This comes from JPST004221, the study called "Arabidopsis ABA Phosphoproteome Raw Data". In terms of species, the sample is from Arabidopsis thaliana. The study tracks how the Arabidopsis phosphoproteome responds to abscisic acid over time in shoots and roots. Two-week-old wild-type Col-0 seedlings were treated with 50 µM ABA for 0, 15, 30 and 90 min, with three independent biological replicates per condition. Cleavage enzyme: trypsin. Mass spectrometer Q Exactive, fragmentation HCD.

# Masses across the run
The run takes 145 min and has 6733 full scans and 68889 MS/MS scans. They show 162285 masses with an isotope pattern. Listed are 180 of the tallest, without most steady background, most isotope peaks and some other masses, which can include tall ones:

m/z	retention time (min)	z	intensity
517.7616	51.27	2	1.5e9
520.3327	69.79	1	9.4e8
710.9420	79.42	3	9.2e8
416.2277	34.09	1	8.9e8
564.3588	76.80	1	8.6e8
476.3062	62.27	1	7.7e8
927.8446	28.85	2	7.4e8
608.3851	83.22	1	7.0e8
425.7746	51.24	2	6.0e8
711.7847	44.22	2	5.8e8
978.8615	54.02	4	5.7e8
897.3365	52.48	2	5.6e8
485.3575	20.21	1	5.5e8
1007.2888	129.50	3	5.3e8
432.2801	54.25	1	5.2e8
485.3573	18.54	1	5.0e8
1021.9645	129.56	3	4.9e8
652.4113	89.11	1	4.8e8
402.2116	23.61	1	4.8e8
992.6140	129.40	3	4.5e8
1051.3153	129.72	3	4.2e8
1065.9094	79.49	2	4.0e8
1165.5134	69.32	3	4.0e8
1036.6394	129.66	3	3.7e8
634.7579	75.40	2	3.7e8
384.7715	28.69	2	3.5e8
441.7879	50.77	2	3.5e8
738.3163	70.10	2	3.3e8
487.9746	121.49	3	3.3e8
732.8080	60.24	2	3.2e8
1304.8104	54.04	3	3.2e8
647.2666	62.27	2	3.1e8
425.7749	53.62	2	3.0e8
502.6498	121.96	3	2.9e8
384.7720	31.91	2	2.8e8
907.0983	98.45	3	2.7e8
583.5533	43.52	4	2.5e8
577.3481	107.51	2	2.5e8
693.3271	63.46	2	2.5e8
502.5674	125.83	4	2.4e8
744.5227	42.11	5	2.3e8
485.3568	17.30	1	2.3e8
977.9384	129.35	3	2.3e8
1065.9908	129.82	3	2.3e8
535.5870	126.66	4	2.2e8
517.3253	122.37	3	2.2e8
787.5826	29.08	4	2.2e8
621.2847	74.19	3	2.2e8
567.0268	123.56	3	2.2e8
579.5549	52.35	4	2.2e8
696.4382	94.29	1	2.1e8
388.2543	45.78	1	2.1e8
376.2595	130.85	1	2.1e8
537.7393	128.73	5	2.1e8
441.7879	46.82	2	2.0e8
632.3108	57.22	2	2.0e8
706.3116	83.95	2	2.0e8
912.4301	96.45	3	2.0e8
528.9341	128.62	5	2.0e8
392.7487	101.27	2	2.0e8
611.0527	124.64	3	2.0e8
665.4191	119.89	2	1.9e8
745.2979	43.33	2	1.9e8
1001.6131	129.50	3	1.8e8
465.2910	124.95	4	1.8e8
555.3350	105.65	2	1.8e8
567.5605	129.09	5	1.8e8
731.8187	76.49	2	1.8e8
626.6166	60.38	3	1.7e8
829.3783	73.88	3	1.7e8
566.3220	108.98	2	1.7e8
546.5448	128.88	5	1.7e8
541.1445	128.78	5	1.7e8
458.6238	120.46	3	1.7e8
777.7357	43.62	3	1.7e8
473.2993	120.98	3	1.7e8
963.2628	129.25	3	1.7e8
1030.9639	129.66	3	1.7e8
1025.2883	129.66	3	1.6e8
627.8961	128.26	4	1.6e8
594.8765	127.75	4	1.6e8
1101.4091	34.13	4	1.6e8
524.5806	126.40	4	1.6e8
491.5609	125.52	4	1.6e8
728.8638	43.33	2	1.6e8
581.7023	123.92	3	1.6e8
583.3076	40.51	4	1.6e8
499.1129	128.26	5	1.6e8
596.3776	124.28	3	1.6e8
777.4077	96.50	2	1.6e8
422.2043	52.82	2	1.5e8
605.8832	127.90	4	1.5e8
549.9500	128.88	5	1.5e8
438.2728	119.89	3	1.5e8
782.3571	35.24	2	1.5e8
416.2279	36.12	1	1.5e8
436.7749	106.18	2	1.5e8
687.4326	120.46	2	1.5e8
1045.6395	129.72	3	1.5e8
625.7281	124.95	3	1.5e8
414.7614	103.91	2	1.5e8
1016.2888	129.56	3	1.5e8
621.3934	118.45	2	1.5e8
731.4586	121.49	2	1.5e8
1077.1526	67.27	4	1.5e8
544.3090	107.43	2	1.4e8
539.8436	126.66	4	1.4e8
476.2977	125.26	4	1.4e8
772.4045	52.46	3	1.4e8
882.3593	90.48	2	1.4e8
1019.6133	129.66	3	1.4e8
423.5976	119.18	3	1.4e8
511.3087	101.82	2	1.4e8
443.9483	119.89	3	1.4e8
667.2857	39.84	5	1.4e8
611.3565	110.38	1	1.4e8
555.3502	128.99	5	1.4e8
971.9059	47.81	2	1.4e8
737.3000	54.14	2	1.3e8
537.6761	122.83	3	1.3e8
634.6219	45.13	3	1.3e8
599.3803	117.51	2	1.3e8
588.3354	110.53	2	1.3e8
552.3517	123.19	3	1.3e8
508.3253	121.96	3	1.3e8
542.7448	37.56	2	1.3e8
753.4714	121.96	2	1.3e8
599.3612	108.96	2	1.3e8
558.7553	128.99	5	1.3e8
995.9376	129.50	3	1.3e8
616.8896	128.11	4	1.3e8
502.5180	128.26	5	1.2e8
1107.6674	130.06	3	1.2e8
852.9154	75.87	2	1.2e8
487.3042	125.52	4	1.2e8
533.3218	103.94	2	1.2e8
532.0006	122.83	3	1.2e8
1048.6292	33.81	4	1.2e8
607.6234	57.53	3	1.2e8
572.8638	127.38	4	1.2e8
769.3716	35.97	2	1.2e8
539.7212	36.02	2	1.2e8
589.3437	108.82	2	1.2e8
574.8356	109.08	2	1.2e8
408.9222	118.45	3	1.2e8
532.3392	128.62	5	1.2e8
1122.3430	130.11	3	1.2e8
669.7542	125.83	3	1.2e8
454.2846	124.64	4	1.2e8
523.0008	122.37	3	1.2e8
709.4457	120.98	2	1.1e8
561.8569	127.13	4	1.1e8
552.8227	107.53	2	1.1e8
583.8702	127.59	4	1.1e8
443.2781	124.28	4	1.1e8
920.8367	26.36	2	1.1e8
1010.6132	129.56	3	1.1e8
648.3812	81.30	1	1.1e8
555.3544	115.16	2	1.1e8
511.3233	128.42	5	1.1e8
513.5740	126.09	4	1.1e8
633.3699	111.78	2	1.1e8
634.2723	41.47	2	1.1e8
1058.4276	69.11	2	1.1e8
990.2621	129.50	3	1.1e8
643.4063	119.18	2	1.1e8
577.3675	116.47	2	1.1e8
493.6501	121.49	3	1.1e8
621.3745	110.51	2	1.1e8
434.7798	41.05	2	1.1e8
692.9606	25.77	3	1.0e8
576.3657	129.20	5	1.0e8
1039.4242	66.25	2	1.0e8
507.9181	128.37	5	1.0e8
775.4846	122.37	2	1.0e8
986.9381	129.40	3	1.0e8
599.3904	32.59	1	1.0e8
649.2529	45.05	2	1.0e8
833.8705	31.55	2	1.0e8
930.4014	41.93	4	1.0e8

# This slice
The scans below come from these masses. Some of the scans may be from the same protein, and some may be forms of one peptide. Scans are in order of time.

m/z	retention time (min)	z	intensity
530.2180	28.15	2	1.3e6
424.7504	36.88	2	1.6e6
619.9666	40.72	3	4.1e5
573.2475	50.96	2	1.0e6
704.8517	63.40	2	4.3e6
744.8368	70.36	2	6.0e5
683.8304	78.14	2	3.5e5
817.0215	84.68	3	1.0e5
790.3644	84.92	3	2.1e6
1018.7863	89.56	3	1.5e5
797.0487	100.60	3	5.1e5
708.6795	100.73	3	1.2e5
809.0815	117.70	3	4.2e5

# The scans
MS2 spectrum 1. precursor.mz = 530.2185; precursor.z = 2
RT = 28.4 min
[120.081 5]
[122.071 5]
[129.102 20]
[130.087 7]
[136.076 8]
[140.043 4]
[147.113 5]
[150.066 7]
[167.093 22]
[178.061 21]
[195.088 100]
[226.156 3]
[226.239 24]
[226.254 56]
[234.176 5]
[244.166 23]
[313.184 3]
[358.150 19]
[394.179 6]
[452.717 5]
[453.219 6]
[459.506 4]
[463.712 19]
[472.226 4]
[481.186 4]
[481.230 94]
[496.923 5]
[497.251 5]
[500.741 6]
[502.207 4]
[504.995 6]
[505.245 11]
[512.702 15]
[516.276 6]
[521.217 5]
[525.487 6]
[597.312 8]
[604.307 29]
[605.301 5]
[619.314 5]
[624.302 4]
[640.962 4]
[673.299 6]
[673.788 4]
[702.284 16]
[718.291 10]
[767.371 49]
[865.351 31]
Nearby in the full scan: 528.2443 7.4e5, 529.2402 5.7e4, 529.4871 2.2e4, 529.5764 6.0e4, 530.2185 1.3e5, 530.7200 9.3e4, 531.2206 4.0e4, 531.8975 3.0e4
Match: GHYGSFS(ph)PK (fairly high, 95%)
Marked peaks: immonium F (120.081), y1-H2O (129.102), y1-NH3 (130.087), immonium Y (136.076), y1 (147.113), a2 (167.093), b2 (195.088), y2-H2O (226.156), y2 (244.166), y3-H3PO4 (313.184), b3 (358.150), y8-H3PO4²⁺ (452.717), p-H3PO4²⁺ (481.230), b5 (502.207), p-H2O²⁺ (521.217), y6-H3PO4 (604.307), y6 (702.284), b7-H3PO4 (718.291), y7-H3PO4 (767.371), y7 (865.351)

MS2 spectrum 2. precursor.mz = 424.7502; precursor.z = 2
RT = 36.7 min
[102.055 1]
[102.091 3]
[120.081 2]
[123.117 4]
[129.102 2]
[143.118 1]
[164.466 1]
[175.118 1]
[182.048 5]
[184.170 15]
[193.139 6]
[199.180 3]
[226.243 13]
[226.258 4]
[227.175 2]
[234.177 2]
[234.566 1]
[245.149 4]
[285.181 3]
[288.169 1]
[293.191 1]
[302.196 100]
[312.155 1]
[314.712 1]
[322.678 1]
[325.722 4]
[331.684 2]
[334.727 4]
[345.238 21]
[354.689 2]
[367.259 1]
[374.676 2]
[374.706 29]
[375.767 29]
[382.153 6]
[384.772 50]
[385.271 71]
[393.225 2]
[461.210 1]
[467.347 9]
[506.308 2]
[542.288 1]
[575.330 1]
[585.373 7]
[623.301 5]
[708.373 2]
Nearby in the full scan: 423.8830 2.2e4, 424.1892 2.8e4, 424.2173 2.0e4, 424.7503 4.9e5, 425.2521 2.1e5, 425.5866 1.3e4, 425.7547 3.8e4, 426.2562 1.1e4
Match: unknown

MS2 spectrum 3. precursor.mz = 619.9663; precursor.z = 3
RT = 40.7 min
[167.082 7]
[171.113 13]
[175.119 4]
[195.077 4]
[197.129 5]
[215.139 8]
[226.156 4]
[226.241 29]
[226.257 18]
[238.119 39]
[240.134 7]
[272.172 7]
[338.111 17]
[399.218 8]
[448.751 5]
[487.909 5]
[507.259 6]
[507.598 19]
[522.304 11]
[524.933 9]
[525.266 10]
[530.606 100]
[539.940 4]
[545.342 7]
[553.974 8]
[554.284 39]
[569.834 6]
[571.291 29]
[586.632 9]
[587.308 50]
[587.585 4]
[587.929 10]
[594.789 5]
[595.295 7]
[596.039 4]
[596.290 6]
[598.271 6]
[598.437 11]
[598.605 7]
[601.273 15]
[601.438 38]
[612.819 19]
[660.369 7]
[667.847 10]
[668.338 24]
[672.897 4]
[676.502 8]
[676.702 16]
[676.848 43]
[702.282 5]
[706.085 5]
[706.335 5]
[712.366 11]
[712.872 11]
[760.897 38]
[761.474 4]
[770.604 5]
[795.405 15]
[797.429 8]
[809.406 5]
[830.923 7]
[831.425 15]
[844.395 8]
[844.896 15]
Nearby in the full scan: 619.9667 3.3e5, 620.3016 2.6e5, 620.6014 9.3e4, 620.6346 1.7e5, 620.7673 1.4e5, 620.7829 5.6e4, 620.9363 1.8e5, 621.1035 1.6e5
Match: VAS(ph)PAQAQEVHDELRK (high, 99%)
Marked peaks: b2 (171.113), b3-H3PO4 (240.134), b3 (338.111), y6²⁺ (399.218), y7²⁺ (448.751), y13³⁺ (507.598), y4 (545.342), p-H3PO4³⁺ (587.308), y10²⁺ (612.819), y5 (660.369), y11-H2O²⁺ (667.847), y11-NH3²⁺ (668.338), y11²⁺ (676.848), y12²⁺ (712.366), y12²⁺ M+1 (712.872), y13²⁺ (760.897), y14-H3PO4²⁺ (795.405), y6 (797.429), y15-H3PO4²⁺ (830.923), y15-H3PO4²⁺ M+1 (831.425), y14²⁺ (844.395), y14²⁺ M+1 (844.896)

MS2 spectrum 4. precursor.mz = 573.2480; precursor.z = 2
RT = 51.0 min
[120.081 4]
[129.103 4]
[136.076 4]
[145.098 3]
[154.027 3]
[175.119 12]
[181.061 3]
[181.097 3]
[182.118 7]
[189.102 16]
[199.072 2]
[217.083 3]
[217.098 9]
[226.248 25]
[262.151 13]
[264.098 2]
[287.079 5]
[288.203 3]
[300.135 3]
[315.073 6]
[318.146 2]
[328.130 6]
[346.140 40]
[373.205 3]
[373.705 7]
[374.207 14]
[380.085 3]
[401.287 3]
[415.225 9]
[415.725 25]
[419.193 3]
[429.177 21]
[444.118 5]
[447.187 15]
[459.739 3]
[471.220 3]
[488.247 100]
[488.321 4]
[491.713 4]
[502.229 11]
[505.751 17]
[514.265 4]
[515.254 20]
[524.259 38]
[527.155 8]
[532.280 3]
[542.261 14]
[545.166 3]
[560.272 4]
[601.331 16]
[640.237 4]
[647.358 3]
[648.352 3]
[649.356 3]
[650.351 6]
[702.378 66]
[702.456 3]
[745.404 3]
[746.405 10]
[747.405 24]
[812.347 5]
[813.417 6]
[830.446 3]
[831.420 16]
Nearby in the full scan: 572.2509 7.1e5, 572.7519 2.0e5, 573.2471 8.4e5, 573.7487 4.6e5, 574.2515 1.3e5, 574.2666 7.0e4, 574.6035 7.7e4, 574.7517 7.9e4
Match: S(ph)FETIPESR (high, 99%)
Marked peaks: immonium F (120.081), y1 (175.119), internal ES-H2O (199.072), internal ES (217.083), b2-H3PO4 (217.098), y2 (262.151), a2 (287.079), b2 (315.073), b3-H3PO4 (346.140), b3 (444.118), b4-H3PO4 (447.187), y4-NH3 (471.220), y4 (488.247), p-H3PO4²⁺ (524.259), b4-H2O (527.155), b4 (545.166), b5-H3PO4 (560.272), y5 (601.331), b5-H2O (640.237), y6 (702.378), y7-H2O (813.417), y7 (831.420)

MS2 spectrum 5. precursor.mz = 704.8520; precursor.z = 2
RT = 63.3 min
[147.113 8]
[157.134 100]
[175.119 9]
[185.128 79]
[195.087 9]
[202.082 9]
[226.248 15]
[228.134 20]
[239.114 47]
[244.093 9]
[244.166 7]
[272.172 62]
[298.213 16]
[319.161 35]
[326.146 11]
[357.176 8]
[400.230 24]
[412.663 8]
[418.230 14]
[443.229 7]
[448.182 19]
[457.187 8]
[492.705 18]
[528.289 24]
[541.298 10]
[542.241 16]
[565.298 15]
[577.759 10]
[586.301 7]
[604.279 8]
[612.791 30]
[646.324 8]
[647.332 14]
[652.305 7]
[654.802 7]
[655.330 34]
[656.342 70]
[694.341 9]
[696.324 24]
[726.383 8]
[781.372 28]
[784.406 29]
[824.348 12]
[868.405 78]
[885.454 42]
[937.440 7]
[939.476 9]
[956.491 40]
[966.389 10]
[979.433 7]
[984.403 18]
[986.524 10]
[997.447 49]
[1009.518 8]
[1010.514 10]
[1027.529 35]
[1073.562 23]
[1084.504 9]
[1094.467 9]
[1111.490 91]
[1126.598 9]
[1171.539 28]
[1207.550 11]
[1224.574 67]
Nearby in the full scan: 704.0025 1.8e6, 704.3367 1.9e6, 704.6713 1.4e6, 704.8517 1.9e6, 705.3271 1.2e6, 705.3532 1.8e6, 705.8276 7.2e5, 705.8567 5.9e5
Match: AILNESSEFVGDK (high, 99%)
Marked peaks: y1 (147.113), a2 (157.134), b2 (185.128), internal LN (228.134), internal NE (244.093), b3 (298.213), y3 (319.161), internal LNE (357.176), y4 (418.230), b5 (541.298), y5 (565.298), y11-NH3²⁺ (604.279), y11²⁺ (612.791), y6 (694.341), y7 (781.372), y8 (868.405), y9-H2O (979.433), y9 (997.447), y10-NH3 (1094.467), y10 (1111.490), y11-NH3 (1207.550), y11 (1224.574)

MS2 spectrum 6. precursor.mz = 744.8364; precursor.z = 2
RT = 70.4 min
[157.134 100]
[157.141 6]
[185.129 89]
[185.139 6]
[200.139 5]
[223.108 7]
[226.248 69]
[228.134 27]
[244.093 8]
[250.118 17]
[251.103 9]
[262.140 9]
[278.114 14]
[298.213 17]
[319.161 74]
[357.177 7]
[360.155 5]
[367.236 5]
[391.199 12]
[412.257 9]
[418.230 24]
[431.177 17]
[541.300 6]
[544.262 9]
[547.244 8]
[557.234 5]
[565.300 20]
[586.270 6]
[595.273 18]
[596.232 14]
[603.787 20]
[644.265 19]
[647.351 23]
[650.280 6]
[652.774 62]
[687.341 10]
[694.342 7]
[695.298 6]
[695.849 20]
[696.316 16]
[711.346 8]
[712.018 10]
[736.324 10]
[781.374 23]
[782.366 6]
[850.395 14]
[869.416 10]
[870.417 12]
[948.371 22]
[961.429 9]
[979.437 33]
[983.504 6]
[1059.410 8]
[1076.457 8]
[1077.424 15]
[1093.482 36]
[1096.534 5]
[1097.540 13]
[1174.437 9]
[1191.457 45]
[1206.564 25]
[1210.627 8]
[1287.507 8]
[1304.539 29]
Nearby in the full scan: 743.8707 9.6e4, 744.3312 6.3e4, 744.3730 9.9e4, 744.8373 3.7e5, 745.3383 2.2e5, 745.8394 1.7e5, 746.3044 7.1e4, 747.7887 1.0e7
Relative to scan 5, the neutral mass is about 79.97 Da heavier. Recurring here: that scan's b2, b3, b5, y3, y4, y5, y6 and y7. Shifted by that mass, divided by the ion's charge: scan 5's y8 to 948.371, y10 to 1191.457, y11 to 1304.539, y11²⁺ to 652.774.
Match: AILNES(ph)SEFVGDK (fairly high, 95%)
Marked peaks: a2 (157.134), b2 (185.129), internal LN-CO (200.139), internal LN (228.134), internal NE (244.093), y2 (262.140), b3 (298.213), y3 (319.161), internal LNE (357.177), b4 (412.257), y4 (418.230), b5 (541.300), y10-H3PO4²⁺ (547.244), y5 (565.300), y10²⁺ (596.232), y11-H3PO4²⁺ (603.787), y11-NH3²⁺ (644.265), y11²⁺ (652.774), y6 (694.342), p-H3PO4²⁺ (695.849), p-NH3²⁺ (736.324), y7 (781.374), y8-H3PO4 (850.395), y8 (948.371), y9-H3PO4 (979.437), y9-H2O (1059.410), y10-H3PO4 (1093.482), y10-NH3 (1174.437), y10 (1191.457), y11-H3PO4 (1206.564), y11-NH3 (1287.507), y11 (1304.539)

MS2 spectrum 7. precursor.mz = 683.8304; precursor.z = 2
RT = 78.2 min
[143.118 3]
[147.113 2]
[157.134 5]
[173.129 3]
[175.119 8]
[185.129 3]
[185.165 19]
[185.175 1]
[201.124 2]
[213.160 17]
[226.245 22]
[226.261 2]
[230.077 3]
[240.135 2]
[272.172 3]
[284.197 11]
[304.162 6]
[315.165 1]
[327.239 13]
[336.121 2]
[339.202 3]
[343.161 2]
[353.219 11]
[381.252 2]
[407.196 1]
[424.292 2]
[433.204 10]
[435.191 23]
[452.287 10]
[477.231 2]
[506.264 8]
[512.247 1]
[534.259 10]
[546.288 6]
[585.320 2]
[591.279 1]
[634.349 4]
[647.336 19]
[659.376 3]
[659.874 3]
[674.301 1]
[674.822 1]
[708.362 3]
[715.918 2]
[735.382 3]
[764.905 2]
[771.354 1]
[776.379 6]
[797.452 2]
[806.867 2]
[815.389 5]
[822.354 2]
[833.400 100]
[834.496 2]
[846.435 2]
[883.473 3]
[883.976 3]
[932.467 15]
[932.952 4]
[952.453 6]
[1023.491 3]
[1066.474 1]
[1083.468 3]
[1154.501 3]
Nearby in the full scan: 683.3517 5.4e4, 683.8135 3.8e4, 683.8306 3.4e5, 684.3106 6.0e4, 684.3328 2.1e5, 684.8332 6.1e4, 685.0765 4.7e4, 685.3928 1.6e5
Match: VIAC(triox)VGETLEER (fairly high, 90%)
Marked peaks: internal IA-CO (157.134), y1 (175.119), internal IA (185.129), a2 (185.165), b2 (213.160), b3 (284.197), y2 (304.162), internal IAC(triox) (336.121), a4 (407.196), y3 (433.204), b4 (435.191), a5 (506.264), b5 (534.259), y4 (546.288), b6 (591.279), y5 (647.336), p-H2O²⁺ (674.822), y6 (776.379), y7-H2O (815.389), y7 (833.400), y8 (932.467), y9 (1083.468), y10 (1154.501)

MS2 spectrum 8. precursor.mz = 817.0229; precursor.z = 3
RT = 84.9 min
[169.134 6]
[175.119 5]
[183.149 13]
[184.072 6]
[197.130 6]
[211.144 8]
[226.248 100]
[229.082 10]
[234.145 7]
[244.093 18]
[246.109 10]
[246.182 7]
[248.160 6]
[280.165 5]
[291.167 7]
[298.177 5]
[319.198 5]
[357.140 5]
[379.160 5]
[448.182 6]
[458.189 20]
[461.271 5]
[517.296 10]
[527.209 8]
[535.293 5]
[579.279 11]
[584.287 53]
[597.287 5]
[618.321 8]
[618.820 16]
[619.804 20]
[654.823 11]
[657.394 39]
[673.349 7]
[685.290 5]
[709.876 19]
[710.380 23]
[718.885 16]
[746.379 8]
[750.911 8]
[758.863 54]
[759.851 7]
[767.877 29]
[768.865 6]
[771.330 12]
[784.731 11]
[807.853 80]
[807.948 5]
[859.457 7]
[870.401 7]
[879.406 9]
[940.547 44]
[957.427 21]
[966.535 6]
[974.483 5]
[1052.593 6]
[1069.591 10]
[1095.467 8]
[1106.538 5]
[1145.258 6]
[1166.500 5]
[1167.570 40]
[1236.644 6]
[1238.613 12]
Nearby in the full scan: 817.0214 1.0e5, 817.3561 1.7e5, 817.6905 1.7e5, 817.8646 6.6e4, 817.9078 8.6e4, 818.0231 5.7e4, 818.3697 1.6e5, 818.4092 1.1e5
Match: (ac)-ADQTSDSTS(ph)PVAPLSVSS(ph)PTATK (low, 40%) or (ac)-ADQTSDSTS(ph)PVAPLSVS(ph)SPTATK (very low, 30%) or (ac)-ADQTS(ph)DSTSPVAPLSVSS(ph)PTATK (very low, 5%) or (ac)-ADQTSDS(ph)TSPVAPLSVSS(ph)PTATK (very low, 5%)
Marked peaks (first sequence): b2 (229.082), y2 (248.160), internal PLS-H2O (280.165), internal PLS (298.177), y3 (319.198), b3 (357.140), b4 (458.189), y5 (517.296), b5-H2O (527.209), y11-H3PO4²⁺ (535.293), y11²⁺ (584.287), y12²⁺ (619.804), y7-H3PO4 (673.349), y7 (771.330), y9-H3PO4 (859.457), y8 (870.401), y9 (957.427), y11-H3PO4 (1069.591), y11 (1167.570), y12 (1238.613)

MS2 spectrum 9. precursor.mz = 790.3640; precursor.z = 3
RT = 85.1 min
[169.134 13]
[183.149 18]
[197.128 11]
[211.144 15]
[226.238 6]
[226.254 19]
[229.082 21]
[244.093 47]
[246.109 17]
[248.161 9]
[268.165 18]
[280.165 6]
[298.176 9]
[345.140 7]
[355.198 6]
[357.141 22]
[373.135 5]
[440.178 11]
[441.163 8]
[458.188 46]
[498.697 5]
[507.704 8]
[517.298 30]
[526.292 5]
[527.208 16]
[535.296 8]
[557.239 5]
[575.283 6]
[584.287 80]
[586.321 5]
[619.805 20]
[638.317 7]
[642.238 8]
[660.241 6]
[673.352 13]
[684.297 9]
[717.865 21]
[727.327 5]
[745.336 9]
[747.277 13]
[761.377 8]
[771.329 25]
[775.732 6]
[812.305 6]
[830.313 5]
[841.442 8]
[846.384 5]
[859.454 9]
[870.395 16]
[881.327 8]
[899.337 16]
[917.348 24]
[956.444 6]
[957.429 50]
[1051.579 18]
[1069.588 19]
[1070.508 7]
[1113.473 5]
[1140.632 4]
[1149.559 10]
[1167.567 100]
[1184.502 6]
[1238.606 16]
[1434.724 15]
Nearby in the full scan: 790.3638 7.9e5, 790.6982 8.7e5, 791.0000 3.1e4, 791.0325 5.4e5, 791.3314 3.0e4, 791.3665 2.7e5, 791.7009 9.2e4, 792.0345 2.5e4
Match: (ac)-ADQTSDSTSPVAPLSVSS(ph)PTATK (high, 98%)
Marked peaks: internal PV-CO (169.134), internal PL-CO (183.149), internal PV (197.128), internal PL (211.144), b2 (229.082), internal DQ (244.093), y2 (248.161), internal PVA (268.165), internal PLS-H2O (280.165), internal PLS (298.176), internal DQT (345.140), internal SPVA (355.198), b3 (357.141), b4-H2O (440.178), b4-NH3 (441.163), b4 (458.188), y5 (517.298), b5-H2O (527.208), y11-H3PO4²⁺ (535.296), y11-H2O²⁺ (575.283), y11²⁺ (584.287), y6-H3PO4 (586.321), y12²⁺ (619.805), b6-H2O (642.238), b6 (660.241), y7-H3PO4 (673.352), y6 (684.297), y14²⁺ (717.865), b7 (747.277), y15²⁺ (761.377), y7 (771.329), b8-H2O (830.313), y9-H3PO4 (859.454), y8 (870.395), b9-H2O (917.348), y19²⁺ (956.444), y9 (957.429), y11-H3PO4 (1069.588), y10 (1070.508), b11-H2O (1113.473), y12-H3PO4 (1140.632), y11-H2O (1149.559), y11 (1167.567), b12-H2O (1184.502), y12 (1238.606), y14 (1434.724)

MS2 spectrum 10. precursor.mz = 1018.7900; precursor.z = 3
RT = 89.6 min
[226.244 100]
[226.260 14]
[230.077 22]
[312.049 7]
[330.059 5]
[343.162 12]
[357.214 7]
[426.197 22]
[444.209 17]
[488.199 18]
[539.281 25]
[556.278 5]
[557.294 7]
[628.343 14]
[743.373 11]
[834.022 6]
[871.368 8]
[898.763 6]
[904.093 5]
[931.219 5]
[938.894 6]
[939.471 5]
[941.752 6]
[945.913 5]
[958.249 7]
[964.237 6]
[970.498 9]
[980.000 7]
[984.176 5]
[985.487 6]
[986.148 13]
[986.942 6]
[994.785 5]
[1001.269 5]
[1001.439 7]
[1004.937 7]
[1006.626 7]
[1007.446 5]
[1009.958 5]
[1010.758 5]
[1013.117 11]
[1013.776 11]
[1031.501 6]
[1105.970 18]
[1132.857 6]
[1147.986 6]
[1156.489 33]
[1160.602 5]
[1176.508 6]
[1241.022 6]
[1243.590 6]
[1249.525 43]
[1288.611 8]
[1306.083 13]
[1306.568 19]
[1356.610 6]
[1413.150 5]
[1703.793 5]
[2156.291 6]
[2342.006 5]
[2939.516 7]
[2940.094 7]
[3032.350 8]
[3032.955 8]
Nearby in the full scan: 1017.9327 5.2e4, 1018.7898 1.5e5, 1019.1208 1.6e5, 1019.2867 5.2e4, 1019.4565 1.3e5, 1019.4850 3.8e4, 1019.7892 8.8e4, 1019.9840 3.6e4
Match: DNLTLWTSDM(ox)TDEAGDEIKEASKPDGAE (fairly high, 90%)
Marked peaks: b2 (230.077), b3 (343.162), b4-H2O (426.197), b4 (444.209), y5 (488.199), b5-H2O (539.281), b5 (557.294), b6 (743.373), y19²⁺ (1004.937), p-NH3³⁺ (1013.117), y10 (1031.501), y21²⁺ (1105.970), y22-NH3²⁺ (1147.986), y22²⁺ (1156.489), b21²⁺ (1176.508), y23-NH3²⁺ (1241.022), y23²⁺ (1249.525), y24²⁺ (1306.083), y25²⁺ (1356.610), y26²⁺ (1413.150)

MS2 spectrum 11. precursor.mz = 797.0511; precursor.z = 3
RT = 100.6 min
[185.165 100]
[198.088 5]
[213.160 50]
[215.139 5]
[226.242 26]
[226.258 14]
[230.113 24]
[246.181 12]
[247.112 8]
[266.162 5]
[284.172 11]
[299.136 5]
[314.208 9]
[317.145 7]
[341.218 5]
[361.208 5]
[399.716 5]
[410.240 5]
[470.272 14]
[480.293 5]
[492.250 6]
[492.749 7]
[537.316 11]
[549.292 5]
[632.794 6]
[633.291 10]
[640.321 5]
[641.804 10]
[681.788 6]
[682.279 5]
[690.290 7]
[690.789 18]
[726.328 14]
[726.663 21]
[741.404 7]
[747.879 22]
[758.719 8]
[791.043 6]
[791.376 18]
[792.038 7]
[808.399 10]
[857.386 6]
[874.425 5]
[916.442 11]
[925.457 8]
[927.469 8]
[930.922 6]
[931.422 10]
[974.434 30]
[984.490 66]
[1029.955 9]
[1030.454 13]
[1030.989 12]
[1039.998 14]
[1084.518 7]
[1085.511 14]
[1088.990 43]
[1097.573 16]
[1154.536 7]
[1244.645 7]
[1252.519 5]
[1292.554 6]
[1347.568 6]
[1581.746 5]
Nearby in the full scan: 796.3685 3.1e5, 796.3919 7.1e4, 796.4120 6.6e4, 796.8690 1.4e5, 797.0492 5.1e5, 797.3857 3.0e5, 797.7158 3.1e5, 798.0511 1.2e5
Match: VITQSFS(ph)STNFLGEGGFGPVHK (low, 45%) or VITQSFSS(ph)TNFLGEGGFGPVHK (very low, 35%) or VITQSFSST(ph)NFLGEGGFGPVHK (very low, 10%)
Marked peaks (first sequence): a2 (185.165), b2 (213.160), internal IT (215.139), internal TQ (230.113), y2-H2O (266.162), y2 (284.172), internal TQS-H2O (299.136), b3 (314.208), internal TQS (317.145), y8²⁺ (399.716), y4 (480.293), y10²⁺ (492.749), y5 (537.316), y11²⁺ (549.292), y20³⁺ (726.328), y20³⁺ M+1 (726.663), y7 (741.404), p-H2O³⁺ (791.043), p-NH3³⁺ (791.376), y16-H3PO4²⁺ (808.399), y16²⁺ (857.386), y9 (927.469), y17²⁺ (930.922), y17²⁺ M+1 (931.422), y18²⁺ (974.434), y10 (984.490), y19-NH3²⁺ (1029.955), y19-NH3²⁺ M+1 (1030.454), y20-H3PO4²⁺ (1039.998), y20²⁺ (1088.990), y11 (1097.573), y12 (1244.645), b11 (1292.554)

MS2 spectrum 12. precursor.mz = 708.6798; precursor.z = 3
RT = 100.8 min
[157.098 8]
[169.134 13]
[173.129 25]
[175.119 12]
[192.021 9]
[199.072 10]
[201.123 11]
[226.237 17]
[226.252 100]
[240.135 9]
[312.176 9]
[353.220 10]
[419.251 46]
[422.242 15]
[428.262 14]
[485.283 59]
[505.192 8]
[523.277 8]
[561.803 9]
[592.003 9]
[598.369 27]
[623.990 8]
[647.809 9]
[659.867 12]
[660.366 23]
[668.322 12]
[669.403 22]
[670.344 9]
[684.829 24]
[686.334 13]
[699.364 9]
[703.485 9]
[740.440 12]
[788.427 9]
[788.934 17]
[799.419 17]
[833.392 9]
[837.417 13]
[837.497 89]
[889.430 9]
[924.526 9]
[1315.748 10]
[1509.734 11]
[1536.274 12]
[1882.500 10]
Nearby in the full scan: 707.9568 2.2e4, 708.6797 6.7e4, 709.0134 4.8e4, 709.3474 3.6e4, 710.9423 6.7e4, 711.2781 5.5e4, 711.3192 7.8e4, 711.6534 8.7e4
Match: SLSES(ph)SIISESSPAALGPVGR (very low, 30%) or SLSESS(ph)IISESSPAALGPVGR (very low, 25%) or SLS(ph)ESSIISESSPAALGPVGR (very low, 25%) or SLSESSIISES(ph)SPAALGPVGR (very low, 5%)
Marked peaks (first sequence): internal VG (157.098), a2 (173.129), y1 (175.119), b2 (201.123), internal PAA (240.135), internal PAAL (353.220), y9²⁺ (419.251), y4 (428.262), y5 (485.283), y12-H2O²⁺ (561.803), y6 (598.369), y7 (669.403), b7-H3PO4 (686.334), y8 (740.440), b8-H3PO4 (799.419), y9 (837.497), y10 (924.526)

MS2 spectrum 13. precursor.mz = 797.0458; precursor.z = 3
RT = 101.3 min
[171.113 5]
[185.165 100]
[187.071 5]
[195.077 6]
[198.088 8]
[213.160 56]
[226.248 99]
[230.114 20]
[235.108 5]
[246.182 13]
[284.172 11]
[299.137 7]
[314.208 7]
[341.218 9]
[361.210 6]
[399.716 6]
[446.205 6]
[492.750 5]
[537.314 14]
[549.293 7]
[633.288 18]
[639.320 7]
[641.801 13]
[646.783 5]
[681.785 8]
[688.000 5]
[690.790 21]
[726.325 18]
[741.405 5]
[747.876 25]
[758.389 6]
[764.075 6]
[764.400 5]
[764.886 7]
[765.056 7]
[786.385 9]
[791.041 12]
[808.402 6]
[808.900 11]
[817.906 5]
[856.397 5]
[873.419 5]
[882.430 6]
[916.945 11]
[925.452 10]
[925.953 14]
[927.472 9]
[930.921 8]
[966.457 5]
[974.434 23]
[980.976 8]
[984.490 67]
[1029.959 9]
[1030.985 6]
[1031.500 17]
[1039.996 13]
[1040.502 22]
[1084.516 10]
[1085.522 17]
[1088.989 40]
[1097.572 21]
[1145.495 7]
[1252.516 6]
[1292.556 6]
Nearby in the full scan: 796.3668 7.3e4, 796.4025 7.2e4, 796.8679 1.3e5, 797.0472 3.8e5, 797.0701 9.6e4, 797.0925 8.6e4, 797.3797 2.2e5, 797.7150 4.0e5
Match: VITQSFSS(ph)TNFLGEGGFGPVHK (low, 60%) or VITQSFSST(ph)NFLGEGGFGPVHK (very low, 25%) or VITQSFS(ph)STNFLGEGGFGPVHK (very low, 15%)
Marked peaks (first sequence): internal LG (171.113), a2 (185.165), internal GE (187.071), b2 (213.160), internal TQ (230.114), internal SF (235.108), y2 (284.172), b3 (314.208), y8²⁺ (399.716), y10²⁺ (492.750), y5 (537.314), y11²⁺ (549.293), y20³⁺ (726.325), y7 (741.405), y15-H3PO4²⁺ (764.886), p-H2O³⁺ (791.041), y16-H3PO4²⁺ (808.402), y16-H3PO4²⁺ M+1 (808.900), y18-H3PO4²⁺ (925.452), y18-H3PO4²⁺ M+1 (925.953), y9 (927.472), y17²⁺ (930.921), y18²⁺ (974.434), y10 (984.490), y19-NH3²⁺ (1029.959), y20-H3PO4²⁺ (1039.996), y20-H3PO4²⁺ M+1 (1040.502), y20²⁺ (1088.989), y11 (1097.572), b10 (1145.495), b11 (1292.556)

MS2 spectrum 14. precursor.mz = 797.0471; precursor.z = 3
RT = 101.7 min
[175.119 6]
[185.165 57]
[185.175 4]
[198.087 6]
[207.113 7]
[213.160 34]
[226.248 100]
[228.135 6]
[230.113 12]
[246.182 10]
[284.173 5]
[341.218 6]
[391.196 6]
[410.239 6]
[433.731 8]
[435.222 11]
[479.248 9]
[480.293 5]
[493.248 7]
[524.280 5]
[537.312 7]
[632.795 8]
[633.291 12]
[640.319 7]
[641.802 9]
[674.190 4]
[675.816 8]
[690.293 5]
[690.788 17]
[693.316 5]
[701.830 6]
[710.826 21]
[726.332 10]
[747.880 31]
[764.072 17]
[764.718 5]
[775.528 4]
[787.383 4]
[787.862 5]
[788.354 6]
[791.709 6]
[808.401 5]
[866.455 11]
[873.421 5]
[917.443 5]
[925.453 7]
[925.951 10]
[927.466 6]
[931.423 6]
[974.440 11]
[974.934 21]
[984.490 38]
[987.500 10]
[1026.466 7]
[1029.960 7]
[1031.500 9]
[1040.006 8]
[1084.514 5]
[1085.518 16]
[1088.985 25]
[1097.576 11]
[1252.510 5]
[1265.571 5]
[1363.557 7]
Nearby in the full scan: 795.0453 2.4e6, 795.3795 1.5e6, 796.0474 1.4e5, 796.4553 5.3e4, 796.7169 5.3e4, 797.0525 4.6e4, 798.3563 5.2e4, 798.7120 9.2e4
Match: VITQSFS(ph)STNFLGEGGFGPVHK (very low, 35%) or VITQSFSS(ph)TNFLGEGGFGPVHK (very low, 30%) or VITQSFSST(ph)NFLGEGGFGPVHK (very low, 15%) or VITQS(ph)FSSTNFLGEGGFGPVHK (very low, 5%)
Marked peaks (first sequence): a2 (185.165), b2 (213.160), y2 (284.173), y8-NH3²⁺ (391.196), y4 (480.293), y5 (537.312), y20³⁺ (726.332), y16-H3PO4²⁺ (808.401), y18-H3PO4²⁺ (925.453), y18-H3PO4²⁺ M+1 (925.951), y9 (927.466), y18²⁺ (974.440), y18²⁺ M+1 (974.934), y10 (984.490), y19-NH3²⁺ (1029.960), y20-H3PO4²⁺ (1040.006), y20²⁺ (1088.985), y11 (1097.576)

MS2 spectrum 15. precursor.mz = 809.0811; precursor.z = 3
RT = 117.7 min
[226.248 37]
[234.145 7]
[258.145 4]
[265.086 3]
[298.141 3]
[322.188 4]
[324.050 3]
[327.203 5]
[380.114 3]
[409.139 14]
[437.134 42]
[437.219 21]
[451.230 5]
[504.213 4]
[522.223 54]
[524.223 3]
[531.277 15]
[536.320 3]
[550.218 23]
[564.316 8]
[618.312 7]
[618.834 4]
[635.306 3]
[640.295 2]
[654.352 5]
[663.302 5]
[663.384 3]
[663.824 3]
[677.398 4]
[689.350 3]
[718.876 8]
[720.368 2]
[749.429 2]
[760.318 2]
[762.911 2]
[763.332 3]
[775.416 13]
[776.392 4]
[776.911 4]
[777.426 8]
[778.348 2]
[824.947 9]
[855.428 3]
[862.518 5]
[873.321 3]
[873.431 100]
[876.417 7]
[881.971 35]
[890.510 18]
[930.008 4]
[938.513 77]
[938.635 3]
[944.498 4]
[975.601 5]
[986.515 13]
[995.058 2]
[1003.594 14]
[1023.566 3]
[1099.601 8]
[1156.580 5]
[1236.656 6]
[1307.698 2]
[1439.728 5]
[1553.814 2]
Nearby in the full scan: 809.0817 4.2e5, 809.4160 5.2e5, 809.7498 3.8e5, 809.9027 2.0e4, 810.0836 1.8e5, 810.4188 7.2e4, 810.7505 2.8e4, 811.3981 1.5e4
Match: IC(triox)DGILNVLEAHLIPSASPAESK (fairly high, 90%)
Marked peaks: y2 (234.145), b2 (265.086), internal PAE (298.141), internal AHL (322.188), internal C(triox)DG (324.050), internal LNV (327.203), b3 (380.114), a4 (409.139), b4 (437.134), y9²⁺ (437.219), internal LEAH (451.230), a5 (522.223), y5 (531.277), b5 (550.218), y6 (618.312), y12²⁺ (618.834), a6 (635.306), y13²⁺ (654.352), b6 (663.302), b12²⁺ (663.824), y7 (689.350), y14²⁺ (718.876), b13²⁺ (720.368), b7-NH3 (760.318), y15²⁺ (775.416), b14²⁺ (776.911), y16²⁺ (824.947), y9-H2O (855.428), y9 (873.431), b8 (876.417), y17²⁺ (881.971), y18-NH3²⁺ (930.008), y18²⁺ (938.513), y10 (986.515), y19²⁺ (995.058), y20²⁺ (1023.566), y11 (1099.601), y22²⁺ (1156.580), y12 (1236.656), y13 (1307.698), b13 (1439.728)

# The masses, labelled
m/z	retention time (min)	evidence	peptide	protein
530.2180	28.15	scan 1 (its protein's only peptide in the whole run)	GHYGSFS(ph)PK	F17O14.25 (rests on one peptide)
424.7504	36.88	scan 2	not assigned	-
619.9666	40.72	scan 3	VAS(ph)PAQAQEVHDELRK	CTIMC
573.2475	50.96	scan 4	S(ph)FETIPESR	SAC2
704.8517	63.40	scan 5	AILNESSEFVGDK	CTIMC
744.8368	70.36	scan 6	AILNES(ph)SEFVGDK	CTIMC
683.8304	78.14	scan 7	VIAC(triox)VGETLEER	CTIMC
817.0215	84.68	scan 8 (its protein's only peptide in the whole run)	(ac)-ADQTSDSTS(ph)PVAPLSVSS(ph)PTATK (only a guess)	Uveal autoantigen with coiled-coil/ankyrin (A0A1P8B3W0), if the peptide is right (rests on one peptide)
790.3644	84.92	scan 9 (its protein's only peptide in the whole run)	(ac)-ADQTSDSTSPVAPLSVSS(ph)PTATK	Uveal autoantigen with coiled-coil/ankyrin (A0A1P8B3W0) (rests on one peptide)
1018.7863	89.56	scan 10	DNLTLWTSDM(ox)TDEAGDEIKEASKPDGAE	GRF3
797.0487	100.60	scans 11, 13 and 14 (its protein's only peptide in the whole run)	VITQSFSS(ph)TNFLGEGGFGPVHK (site uncertain)	RIPK (rests on one peptide)
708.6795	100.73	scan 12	SLSES(ph)SIISESSPAALGPVGR (site uncertain)	SAC2
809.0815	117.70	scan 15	IC(triox)DGILNVLEAHLIPSASPAESK	GRF3

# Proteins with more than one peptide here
- Scans 3, 5, 6 and 7: 3 peptides of Triosephosphate isomerase, cytosolic (CTIMC, P48491). These scans cover residues 101-113, 124-135 and 176-191 of its 254 residues.
- Scans 4 and 12: 2 peptides of Phosphoinositide phosphatase SAC2 (SAC2, Q94A27). These scans cover residues 642-662 and 754-762 of its 808 residues.
- Scans 10 and 15: 2 peptides of 14-3-3-like protein GF14 psi (GRF3, P42644). These scans cover residues 98-120 and 228-255 of its 255 residues.